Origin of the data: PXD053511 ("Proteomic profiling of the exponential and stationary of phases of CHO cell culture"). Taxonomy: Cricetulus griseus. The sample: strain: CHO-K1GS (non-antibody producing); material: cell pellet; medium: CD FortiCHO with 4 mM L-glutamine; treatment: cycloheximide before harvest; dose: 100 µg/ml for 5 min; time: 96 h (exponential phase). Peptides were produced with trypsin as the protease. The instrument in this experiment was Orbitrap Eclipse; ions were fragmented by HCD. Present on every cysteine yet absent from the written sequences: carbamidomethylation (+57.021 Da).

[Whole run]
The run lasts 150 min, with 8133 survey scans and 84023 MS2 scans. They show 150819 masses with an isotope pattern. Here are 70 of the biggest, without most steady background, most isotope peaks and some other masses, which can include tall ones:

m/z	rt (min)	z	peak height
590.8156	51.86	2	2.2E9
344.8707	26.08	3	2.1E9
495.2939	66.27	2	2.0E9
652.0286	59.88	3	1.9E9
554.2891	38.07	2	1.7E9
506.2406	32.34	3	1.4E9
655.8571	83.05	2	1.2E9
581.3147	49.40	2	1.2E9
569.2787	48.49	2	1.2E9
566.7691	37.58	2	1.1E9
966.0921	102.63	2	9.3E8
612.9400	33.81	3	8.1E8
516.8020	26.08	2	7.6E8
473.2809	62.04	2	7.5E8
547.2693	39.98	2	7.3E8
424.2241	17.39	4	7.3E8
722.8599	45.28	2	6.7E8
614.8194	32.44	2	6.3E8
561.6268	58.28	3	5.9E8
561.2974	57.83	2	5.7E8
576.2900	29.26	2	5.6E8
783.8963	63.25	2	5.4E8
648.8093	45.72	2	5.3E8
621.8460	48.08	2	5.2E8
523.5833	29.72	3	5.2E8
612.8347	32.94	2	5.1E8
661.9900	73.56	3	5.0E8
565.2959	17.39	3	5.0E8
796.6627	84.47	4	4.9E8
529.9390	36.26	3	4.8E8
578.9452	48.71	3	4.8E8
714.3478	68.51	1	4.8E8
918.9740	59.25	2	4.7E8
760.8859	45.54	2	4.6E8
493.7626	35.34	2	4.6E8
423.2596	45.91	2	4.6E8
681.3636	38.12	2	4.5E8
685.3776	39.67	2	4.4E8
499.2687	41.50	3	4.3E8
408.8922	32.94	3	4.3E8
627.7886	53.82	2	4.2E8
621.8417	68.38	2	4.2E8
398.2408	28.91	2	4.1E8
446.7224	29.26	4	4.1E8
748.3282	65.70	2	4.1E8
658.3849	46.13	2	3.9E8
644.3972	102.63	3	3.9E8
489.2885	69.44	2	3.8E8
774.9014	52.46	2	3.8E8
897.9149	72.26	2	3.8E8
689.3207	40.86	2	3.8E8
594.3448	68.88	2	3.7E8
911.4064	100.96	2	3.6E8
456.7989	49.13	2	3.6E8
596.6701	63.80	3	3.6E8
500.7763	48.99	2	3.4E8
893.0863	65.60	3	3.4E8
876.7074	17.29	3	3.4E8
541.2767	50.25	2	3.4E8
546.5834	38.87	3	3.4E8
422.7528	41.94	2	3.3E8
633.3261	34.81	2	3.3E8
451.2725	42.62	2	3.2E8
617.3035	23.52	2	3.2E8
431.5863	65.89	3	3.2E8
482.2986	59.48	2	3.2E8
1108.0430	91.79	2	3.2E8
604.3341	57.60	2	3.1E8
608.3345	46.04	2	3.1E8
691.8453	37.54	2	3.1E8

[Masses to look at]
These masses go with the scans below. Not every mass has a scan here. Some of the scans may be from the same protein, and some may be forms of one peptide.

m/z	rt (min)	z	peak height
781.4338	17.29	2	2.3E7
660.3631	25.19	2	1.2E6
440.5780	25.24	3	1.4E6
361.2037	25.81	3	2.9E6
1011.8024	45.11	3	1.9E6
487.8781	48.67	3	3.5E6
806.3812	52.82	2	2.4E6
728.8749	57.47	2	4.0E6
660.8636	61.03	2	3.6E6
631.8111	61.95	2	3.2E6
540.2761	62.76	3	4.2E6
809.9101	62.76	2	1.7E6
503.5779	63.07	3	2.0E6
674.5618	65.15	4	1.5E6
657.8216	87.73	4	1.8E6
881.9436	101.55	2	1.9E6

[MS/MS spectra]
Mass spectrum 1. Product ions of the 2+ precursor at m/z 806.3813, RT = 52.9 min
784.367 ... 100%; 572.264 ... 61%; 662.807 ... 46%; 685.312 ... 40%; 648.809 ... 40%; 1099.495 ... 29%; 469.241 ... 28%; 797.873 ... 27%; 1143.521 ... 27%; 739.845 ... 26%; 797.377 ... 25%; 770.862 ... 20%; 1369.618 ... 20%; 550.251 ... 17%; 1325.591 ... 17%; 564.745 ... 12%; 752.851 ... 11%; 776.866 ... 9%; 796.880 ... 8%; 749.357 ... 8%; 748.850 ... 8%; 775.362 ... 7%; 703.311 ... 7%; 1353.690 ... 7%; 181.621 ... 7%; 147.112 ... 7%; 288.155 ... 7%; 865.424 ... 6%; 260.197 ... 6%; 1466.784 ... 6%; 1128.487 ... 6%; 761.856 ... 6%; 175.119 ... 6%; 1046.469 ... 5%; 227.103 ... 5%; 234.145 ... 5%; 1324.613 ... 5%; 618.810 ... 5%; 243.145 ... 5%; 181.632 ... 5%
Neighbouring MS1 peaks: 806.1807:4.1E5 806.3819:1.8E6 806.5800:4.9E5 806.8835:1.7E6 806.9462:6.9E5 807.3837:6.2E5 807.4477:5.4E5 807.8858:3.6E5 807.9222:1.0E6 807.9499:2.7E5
Explained peaks: nothing assigned
Candidate: no reliable match

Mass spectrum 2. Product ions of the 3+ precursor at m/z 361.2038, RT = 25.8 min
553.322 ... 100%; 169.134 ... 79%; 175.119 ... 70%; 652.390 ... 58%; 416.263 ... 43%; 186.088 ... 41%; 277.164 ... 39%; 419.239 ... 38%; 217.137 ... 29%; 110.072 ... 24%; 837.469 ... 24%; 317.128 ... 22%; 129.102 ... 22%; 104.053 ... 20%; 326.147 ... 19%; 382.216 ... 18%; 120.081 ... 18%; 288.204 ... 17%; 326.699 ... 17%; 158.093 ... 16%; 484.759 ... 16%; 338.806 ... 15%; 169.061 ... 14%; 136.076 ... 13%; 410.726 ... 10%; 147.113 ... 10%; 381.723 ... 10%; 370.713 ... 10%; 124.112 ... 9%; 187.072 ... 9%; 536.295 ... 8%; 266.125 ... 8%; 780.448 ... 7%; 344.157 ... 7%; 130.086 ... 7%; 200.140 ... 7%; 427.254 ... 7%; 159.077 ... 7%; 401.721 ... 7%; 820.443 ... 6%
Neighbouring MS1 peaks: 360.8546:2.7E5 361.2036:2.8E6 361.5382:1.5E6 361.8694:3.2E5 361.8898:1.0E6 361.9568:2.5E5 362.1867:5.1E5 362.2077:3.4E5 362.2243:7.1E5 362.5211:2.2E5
Explained peaks:
  175.119 y(1)+
  288.204 y(2)+
  416.263 y(3)+
  553.322 y(4)+
  277.164 y(4)++
  652.390 y(5)+
  326.699 y(5)++
  780.448 y(6)+
  837.469 y(7)+
  419.239 y(7)++
  484.759 y(8)++
  158.093 y(1)-NH3+
  536.295 y(4)-NH3+
  382.216 y(6)-NH3++
  820.443 y(7)-NH3+
  410.726 y(7)-NH3++
  217.137 a(2)+
  186.088 internal GQ
  266.125 internal HQ
  317.128 internal MGQ
  104.053 M immonium
  110.072 H immonium
Candidate: LMGQVHQLR (confident)

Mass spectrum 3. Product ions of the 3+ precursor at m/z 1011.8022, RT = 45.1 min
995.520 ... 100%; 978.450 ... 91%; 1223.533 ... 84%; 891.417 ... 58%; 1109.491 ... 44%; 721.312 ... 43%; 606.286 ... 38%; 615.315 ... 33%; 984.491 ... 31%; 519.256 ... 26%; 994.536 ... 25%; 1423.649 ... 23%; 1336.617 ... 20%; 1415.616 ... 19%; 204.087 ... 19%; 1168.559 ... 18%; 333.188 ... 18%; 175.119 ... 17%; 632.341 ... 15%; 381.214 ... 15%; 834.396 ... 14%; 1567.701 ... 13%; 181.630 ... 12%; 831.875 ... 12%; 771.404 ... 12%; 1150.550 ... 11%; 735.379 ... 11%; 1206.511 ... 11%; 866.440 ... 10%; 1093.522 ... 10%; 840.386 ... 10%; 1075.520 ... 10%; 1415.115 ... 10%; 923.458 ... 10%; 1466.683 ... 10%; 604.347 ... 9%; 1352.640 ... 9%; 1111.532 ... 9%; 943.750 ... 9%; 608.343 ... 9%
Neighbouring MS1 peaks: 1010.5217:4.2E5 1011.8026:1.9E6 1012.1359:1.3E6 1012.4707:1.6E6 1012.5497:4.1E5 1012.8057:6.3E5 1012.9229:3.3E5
Explained peaks:
  175.119 y(1)+
  333.188 y(3)+
  519.256 y(5)+
  606.286 y(6)+
  721.312 y(7)+
  834.396 y(8)+
  891.417 y(9)+
  978.450 y(10)+
  1109.491 y(11)+
  1223.533 y(12)+
  1336.617 y(13)+
  1423.649 y(14)+
  1567.701 y(16)+
  735.379 b(6)+
  923.458 b(8)+
  1111.532 b(10)+
  1168.559 b(11)+
  1352.640 b(13)+
  1466.683 b(14)+
  1206.511 y(12)-NH3+
  1093.522 b(10)-H2O+
  1150.550 b(11)-H2O+
  840.386 b(17)-H2O++
Candidate: LEQQVHSTSTGPSNGSSINMSGIDSGEGTR (confident)

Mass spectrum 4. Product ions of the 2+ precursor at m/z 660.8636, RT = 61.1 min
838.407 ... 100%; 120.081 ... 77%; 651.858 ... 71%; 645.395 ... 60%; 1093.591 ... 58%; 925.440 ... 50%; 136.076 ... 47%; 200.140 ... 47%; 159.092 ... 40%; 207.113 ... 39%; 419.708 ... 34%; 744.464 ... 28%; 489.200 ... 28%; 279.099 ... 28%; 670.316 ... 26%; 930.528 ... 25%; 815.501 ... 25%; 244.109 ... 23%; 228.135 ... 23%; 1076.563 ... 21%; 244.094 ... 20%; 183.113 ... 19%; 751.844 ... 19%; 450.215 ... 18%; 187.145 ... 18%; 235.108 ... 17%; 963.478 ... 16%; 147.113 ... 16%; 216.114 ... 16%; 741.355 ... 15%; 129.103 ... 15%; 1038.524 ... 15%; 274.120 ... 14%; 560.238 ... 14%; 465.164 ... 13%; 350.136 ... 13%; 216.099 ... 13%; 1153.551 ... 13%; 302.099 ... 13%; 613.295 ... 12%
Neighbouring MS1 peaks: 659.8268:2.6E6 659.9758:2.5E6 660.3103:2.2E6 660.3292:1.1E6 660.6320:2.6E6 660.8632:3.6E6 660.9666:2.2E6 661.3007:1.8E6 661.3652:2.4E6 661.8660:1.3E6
Explained peaks:
  147.113 y(1)+
  645.395 y(6)+
  744.464 y(7)+
  815.501 y(8)+
  930.528 y(9)+
  1093.591 y(10)+
  228.135 b(2)+
  129.103 y(1)-H2O+
  1076.563 y(10)-NH3+
  489.200 b(4)-NH3+
  560.238 b(5)-NH3+
  200.140 a(2)+
  651.858 precursor-H2O++
  279.099 internal YD
  350.136 internal YDA
  136.076 Y immonium
Candidate: QVYDAVGTINLK (confident)
Likely co-fragmented peptide: FSGWYDADLSPAGHEEAK (3+, m/z 660.63): b(2)+ 235.108, y(5)+ 613.295, y(6)+ 670.316, y(7)+ 741.355, y(8)+ 838.407, y(9)+ 925.440, y(10)+ 1038.524, y(11)+ 1153.551

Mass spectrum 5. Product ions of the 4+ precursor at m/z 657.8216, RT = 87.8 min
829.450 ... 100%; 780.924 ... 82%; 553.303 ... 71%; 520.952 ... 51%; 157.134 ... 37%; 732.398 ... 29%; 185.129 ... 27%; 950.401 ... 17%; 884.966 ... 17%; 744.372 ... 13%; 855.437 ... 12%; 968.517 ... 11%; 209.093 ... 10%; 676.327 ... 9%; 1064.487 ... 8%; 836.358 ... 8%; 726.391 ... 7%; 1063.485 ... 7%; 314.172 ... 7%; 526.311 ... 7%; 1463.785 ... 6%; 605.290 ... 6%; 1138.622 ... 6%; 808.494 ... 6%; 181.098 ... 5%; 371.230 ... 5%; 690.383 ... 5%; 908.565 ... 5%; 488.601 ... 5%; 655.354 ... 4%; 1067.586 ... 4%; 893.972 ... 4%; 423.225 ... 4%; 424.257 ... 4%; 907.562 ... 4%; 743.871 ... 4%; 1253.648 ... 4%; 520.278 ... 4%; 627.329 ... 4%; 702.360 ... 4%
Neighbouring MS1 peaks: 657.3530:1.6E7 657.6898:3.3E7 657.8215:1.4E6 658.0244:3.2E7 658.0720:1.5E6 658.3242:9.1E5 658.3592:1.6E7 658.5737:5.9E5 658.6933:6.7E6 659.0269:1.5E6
Explained peaks: nothing assigned
Candidate: unidentified
A peptide near this m/z would explain some peaks: AIEPPPLDAVIEAEHTLR (3+, m/z 657.69): b(2)+ 185.129, b(3)+ 314.172, y(4)+ 526.311, y(5)+ 655.354, y(6)+ 726.391, y(7)+ 855.437, y(8)+ 968.517, y(9)+ 1067.586, y(10)+ 1138.622, y(11)+ 1253.648, y(13)+ 1463.785

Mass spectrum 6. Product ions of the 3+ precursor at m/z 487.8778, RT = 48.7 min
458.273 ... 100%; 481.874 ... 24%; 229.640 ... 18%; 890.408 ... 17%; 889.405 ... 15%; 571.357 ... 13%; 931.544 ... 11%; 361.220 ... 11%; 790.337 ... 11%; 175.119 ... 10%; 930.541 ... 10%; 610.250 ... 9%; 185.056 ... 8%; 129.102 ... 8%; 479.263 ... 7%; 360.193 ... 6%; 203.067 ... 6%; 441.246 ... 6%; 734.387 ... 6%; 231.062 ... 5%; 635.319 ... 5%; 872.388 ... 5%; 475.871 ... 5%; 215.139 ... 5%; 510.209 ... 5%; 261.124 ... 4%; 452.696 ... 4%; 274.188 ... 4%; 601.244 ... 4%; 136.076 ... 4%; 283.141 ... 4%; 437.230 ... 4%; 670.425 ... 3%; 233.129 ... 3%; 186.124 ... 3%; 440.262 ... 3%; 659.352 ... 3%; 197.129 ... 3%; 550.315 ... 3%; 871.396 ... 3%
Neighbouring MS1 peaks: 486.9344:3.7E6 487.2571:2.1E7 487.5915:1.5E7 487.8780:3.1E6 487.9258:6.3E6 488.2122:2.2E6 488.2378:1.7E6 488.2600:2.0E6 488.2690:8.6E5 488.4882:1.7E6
Explained peaks:
  175.119 y(1)+
  274.188 y(2)+
  510.209 y(9)++
  610.250 y(11)++
  601.244 y(11)-H2O++
  215.139 a(2)+
  481.874 precursor-H2O+++
  136.076 Y immonium
Candidate: ELAEDGYSGVEVR + a calcium ion in place of two protons (+37.947 Da) (site open) (unlikely)

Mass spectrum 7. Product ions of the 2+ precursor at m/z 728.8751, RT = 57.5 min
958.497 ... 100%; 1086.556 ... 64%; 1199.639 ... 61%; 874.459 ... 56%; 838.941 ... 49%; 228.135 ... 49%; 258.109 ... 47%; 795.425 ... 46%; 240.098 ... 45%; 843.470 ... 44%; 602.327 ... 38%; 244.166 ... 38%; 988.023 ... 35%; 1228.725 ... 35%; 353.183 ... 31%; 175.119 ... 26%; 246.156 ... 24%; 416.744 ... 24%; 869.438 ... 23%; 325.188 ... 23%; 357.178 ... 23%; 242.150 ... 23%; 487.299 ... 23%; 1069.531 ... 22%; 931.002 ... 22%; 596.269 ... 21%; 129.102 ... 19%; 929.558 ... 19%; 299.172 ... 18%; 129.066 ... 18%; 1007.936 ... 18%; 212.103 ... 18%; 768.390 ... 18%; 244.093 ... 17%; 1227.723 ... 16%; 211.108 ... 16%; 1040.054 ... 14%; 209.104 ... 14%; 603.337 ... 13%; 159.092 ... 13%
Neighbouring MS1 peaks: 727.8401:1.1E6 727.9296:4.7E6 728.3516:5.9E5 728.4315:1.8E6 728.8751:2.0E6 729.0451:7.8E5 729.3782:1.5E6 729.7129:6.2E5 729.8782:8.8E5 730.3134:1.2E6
Explained peaks:
  175.119 y(1)+
  246.156 y(2)+
  487.299 y(4)+
  602.327 y(5)+
  843.470 y(7)+
  958.497 y(8)+
  1086.556 y(9)+
  1199.639 y(10)+
  258.109 b(2)+
  1069.531 y(9)-NH3+
  240.098 b(2)-H2O+
  353.183 b(3)-H2O+
  596.269 b(5)-H2O+
  242.150 internal QL
  244.093 internal QD
  357.178 internal LQD
Candidate: EQLQDLQDQIAR (confident)

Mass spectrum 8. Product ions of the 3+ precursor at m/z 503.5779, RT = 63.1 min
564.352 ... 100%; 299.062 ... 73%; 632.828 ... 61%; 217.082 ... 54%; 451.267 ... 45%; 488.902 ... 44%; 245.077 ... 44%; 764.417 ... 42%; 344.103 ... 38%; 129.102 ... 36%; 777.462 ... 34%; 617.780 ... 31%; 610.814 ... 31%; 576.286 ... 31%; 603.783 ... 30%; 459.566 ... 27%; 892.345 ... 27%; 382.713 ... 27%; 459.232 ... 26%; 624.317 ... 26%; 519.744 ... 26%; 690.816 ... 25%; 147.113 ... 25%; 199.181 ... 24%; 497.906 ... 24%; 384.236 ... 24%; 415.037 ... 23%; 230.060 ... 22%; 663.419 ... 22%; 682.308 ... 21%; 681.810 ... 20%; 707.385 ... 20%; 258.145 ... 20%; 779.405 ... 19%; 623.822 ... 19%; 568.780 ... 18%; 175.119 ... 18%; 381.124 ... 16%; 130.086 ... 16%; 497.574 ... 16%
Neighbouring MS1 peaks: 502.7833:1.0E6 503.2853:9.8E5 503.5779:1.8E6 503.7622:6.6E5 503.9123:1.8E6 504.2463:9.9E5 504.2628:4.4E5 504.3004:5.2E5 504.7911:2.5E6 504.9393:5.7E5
Explained peaks:
  147.113 y(1)+
  519.744 y(9)++
  576.286 y(10)++
  632.828 y(11)++
  245.077 b(2)+
  129.102 y(1)-H2O+
  130.086 y(1)-NH3+
  258.145 y(2)-NH3+
  623.822 y(11)-H2O++
  624.317 y(11)-NH3++
  217.082 a(2)+
  497.574 precursor-H2O+++
  497.906 precursor-NH3+++
Candidate: DEILPTTPISEQK with a calcium ion in place of two protons (+37.947 Da) (unlocalised) (possible)

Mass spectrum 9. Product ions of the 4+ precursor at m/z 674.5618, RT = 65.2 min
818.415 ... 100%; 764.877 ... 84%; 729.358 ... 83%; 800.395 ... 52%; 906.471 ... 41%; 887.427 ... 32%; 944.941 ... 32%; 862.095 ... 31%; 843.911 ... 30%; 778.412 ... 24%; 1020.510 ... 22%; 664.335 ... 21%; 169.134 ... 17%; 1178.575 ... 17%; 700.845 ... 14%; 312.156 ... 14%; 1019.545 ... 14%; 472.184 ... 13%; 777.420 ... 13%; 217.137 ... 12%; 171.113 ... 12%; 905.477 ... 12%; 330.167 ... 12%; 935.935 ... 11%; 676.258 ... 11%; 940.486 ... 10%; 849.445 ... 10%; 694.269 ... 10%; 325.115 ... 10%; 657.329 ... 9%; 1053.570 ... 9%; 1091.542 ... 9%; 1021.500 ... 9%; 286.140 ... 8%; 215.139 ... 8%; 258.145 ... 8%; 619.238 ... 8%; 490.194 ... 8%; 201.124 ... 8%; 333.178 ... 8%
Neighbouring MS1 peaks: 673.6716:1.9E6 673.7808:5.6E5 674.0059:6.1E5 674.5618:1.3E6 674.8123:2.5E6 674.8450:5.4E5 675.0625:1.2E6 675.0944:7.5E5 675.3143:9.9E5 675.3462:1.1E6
Explained peaks:
  940.486 y(7)+
  1053.570 y(8)+
  657.329 y(10)++
  700.845 y(11)++
  729.358 y(12)++
  764.877 y(13)++
  800.395 y(14)++
  843.911 y(15)++
  887.427 y(16)++
  944.941 y(17)++
  694.269 b(7)+
  258.145 y(2)-H2O+
  935.935 y(17)-H2O++
  490.194 b(5)-H2O+
  619.238 b(6)-H2O+
  676.258 b(7)-H2O+
  171.113 internal GL
  286.140 internal GLD
Candidate: EGSSFEGLDSSAAGSMELEELRHEK (probable)

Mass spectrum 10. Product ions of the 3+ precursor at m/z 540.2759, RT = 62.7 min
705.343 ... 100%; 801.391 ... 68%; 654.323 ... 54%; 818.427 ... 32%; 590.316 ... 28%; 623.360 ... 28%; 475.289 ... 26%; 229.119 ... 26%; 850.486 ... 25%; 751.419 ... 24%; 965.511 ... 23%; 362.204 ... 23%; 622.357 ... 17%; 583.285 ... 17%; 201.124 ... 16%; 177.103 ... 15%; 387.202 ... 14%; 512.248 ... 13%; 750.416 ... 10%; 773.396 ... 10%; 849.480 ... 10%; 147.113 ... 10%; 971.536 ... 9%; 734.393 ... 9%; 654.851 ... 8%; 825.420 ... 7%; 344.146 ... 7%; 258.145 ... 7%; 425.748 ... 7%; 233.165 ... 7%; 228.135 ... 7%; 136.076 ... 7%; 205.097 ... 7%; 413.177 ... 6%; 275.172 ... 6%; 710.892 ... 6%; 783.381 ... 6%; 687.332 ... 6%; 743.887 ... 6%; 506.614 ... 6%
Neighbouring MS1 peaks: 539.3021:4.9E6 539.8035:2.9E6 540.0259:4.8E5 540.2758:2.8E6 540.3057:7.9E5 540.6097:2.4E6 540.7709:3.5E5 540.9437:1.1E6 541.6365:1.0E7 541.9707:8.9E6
Explained peaks:
  147.113 y(1)+
  275.172 y(2)+
  362.204 y(3)+
  475.289 y(4)+
  590.316 y(5)+
  705.343 y(6)+
  818.427 y(7)+
  413.177 b(4)+
  512.248 b(5)+
  583.285 b(6)+
  654.323 b(7)+
  801.391 b(8)+
  258.145 y(2)-NH3+
  687.332 y(6)-H2O+
  783.381 b(8)-H2O+
  773.396 a(8)+
  201.124 internal LS
  229.119 internal LD
  344.146 internal LDD
Candidate: STSHVAAFLDDLSQK (confident)

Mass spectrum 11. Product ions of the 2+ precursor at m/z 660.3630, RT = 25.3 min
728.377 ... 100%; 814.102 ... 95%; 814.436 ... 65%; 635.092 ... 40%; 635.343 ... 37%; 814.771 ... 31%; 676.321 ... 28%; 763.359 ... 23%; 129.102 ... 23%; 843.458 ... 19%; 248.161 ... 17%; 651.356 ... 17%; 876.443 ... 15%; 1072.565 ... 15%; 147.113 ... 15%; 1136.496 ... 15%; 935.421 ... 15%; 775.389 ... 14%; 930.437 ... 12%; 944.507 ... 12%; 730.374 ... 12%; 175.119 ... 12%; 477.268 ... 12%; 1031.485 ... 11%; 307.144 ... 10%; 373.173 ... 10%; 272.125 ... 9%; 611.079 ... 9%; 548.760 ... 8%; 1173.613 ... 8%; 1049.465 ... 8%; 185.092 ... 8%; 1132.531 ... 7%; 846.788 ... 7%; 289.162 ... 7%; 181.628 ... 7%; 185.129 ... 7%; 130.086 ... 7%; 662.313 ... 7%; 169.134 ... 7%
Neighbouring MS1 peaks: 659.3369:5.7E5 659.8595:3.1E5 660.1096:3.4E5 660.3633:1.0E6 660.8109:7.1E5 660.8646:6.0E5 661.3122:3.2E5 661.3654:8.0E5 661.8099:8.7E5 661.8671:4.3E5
Explained peaks:
  147.113 y(1)+
  248.161 y(2)+
  477.268 y(4)+
  730.374 b(6)+
  843.458 b(7)+
  944.507 b(8)+
  1072.565 b(9)+
  1173.613 b(10)+
  129.102 y(1)-H2O+
  130.086 y(1)-NH3+
  651.356 precursor-H2O++
Candidate: TRTEELITQTK (confident)

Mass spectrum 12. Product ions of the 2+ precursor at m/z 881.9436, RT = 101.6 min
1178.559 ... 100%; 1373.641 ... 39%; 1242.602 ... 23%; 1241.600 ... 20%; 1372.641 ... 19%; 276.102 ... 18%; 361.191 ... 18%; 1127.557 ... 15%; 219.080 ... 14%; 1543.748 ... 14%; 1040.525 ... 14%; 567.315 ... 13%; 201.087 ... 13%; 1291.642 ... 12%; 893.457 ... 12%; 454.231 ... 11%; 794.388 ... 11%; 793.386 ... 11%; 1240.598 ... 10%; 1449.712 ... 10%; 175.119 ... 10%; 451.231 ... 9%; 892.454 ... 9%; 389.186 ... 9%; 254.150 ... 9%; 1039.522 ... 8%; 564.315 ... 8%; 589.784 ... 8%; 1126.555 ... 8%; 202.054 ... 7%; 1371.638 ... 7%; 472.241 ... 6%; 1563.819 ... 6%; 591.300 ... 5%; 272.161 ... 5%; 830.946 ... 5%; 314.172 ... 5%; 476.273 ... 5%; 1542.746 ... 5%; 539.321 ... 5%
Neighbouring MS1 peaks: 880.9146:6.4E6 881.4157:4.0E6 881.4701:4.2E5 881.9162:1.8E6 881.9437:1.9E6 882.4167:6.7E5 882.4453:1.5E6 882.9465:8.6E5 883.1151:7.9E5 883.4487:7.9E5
Explained peaks:
  476.273 y(4)+
  591.300 y(5)+
  1178.559 y(10)+
  589.784 y(10)++
  1291.642 y(11)+
  1449.712 y(13)+
  201.087 b(2)+
  314.172 b(3)+
  472.241 b(5)+
  454.231 b(5)-H2O+
  567.315 b(6)-H2O+
  254.150 internal LGT-H2O
  272.161 internal LGT
Candidate: AELGTLPDDFIDSLEK (probable)

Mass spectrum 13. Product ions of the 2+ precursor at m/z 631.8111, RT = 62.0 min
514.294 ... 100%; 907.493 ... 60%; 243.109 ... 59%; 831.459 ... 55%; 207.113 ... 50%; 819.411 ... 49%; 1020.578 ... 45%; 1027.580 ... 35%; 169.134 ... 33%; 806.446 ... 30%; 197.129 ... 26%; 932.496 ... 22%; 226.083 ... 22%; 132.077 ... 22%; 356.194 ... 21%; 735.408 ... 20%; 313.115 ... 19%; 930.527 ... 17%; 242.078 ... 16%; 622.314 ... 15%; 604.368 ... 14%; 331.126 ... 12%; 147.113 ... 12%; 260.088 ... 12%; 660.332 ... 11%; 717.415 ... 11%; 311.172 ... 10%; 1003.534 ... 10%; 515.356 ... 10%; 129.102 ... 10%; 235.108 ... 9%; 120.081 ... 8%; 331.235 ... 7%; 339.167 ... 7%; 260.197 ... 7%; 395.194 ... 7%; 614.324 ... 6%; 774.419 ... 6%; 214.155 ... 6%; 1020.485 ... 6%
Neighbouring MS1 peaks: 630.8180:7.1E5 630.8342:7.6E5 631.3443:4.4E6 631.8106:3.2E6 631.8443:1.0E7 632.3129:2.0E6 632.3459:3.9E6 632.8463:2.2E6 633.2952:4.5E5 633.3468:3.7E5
Explained peaks:
  147.113 y(1)+
  819.411 y(7)+
  932.496 y(8)+
  1003.534 y(9)+
  260.088 b(3)+
  331.126 b(4)+
  129.102 y(1)-H2O+
  242.078 b(3)-H2O+
  313.115 b(4)-H2O+
Candidate: DGSAISDDLLEK (probable)
Likely co-fragmented peptide: NQLTAMSSVLAK (2+, m/z 631.85): b(2)+ 243.109, y(3)+ 331.235, b(3)+ 356.194, y(6)+ 604.368, y(7)+ 735.408, y(8)+ 806.446, y(9)+ 907.493, y(10)+ 1020.578

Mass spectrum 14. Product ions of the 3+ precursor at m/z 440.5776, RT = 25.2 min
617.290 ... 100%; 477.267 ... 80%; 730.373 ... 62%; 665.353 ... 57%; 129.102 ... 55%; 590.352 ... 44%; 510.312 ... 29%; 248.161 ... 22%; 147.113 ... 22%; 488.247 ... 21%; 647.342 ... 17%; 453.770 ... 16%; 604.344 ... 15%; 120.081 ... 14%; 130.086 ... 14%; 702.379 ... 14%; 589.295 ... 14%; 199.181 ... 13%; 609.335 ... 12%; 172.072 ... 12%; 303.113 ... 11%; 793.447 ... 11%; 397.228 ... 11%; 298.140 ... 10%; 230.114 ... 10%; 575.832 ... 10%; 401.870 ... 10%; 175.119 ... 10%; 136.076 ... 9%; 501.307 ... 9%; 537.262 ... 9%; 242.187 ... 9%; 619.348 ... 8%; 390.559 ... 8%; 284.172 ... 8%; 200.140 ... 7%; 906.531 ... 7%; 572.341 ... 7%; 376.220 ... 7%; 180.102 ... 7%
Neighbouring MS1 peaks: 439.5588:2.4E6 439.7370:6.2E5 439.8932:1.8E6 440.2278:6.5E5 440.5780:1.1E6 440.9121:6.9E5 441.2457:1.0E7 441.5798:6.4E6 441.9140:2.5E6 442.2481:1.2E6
The same neutral mass as scan 11, at another charge and at about the same time. The peaks in common include that scan's b(6)+, y(1)+, y(2)+ and y(4)+.
Explained peaks:
  147.113 y(1)+
  248.161 y(2)+
  376.220 y(3)+
  477.267 y(4)+
  590.352 y(5)+
  488.247 b(4)+
  617.290 b(5)+
  730.373 b(6)+
  129.102 y(1)-H2O+
  130.086 y(1)-NH3+
  572.341 y(5)-H2O+
  589.295 a(5)+
  702.379 a(6)+
  230.114 internal TQ
Candidate: TRTEELITQTK (confident)
Likely co-fragmented peptide: NGMILKPHFHK (3+, m/z 441.25): b(2)+ 172.072, y(2)+ 284.172, b(3)+ 303.113, y(5)+ 665.353, y(6)+ 793.447, y(7)+ 906.531

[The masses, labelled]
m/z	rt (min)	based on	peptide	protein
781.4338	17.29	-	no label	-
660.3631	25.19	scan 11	TRTEELITQTK	Nln
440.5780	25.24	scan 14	TRTEELITQTK	Nln
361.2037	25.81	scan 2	LMGQVHQLR	Golga5
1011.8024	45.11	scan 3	LEQQVHSTSTGPSNGSSINMSGIDSGEGTR	Golga5
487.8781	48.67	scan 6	ELAEDGYSGVEVR plus a calcium ion in place of two protons (+37.947 Da), site not determined (only a guess)	Rps3, if the peptide is right
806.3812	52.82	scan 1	no label	-
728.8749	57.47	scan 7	EQLQDLQDQIAR	Golga5
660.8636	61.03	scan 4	QVYDAVGTINLK	Nln
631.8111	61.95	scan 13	DGSAISDDLLEK	Nln
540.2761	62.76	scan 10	STSHVAAFLDDLSQK	Nln
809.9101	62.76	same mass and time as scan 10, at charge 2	STSHVAAFLDDLSQK	Nln
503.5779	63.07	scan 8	DEILPTTPISEQK, carrying a calcium ion in place of two protons (+37.947 Da) at an undetermined site (only a guess)	Rps3, if the peptide is right
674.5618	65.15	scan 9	EGSSFEGLDSSAAGSMELEELRHEK	Golga5
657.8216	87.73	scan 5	no label	-
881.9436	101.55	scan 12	AELGTLPDDFIDSLEK	Nln

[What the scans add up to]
- Scans 2, 3, 7 and 9: 4 peptides of Golgin subfamily A member 5 (Golga5, G3I1H4). These scans cover residues 453-477, 487-495, 514-525 and 624-653 of its 733 residues.
- Scans 4, 10, 11, 12, 13 and 14: 5 peptides of Neurolysin, mitochondrial (Nln, G3H4M6). These scans cover residues 59-81, 218-233, 311-325 and 551-562 of its 704 residues.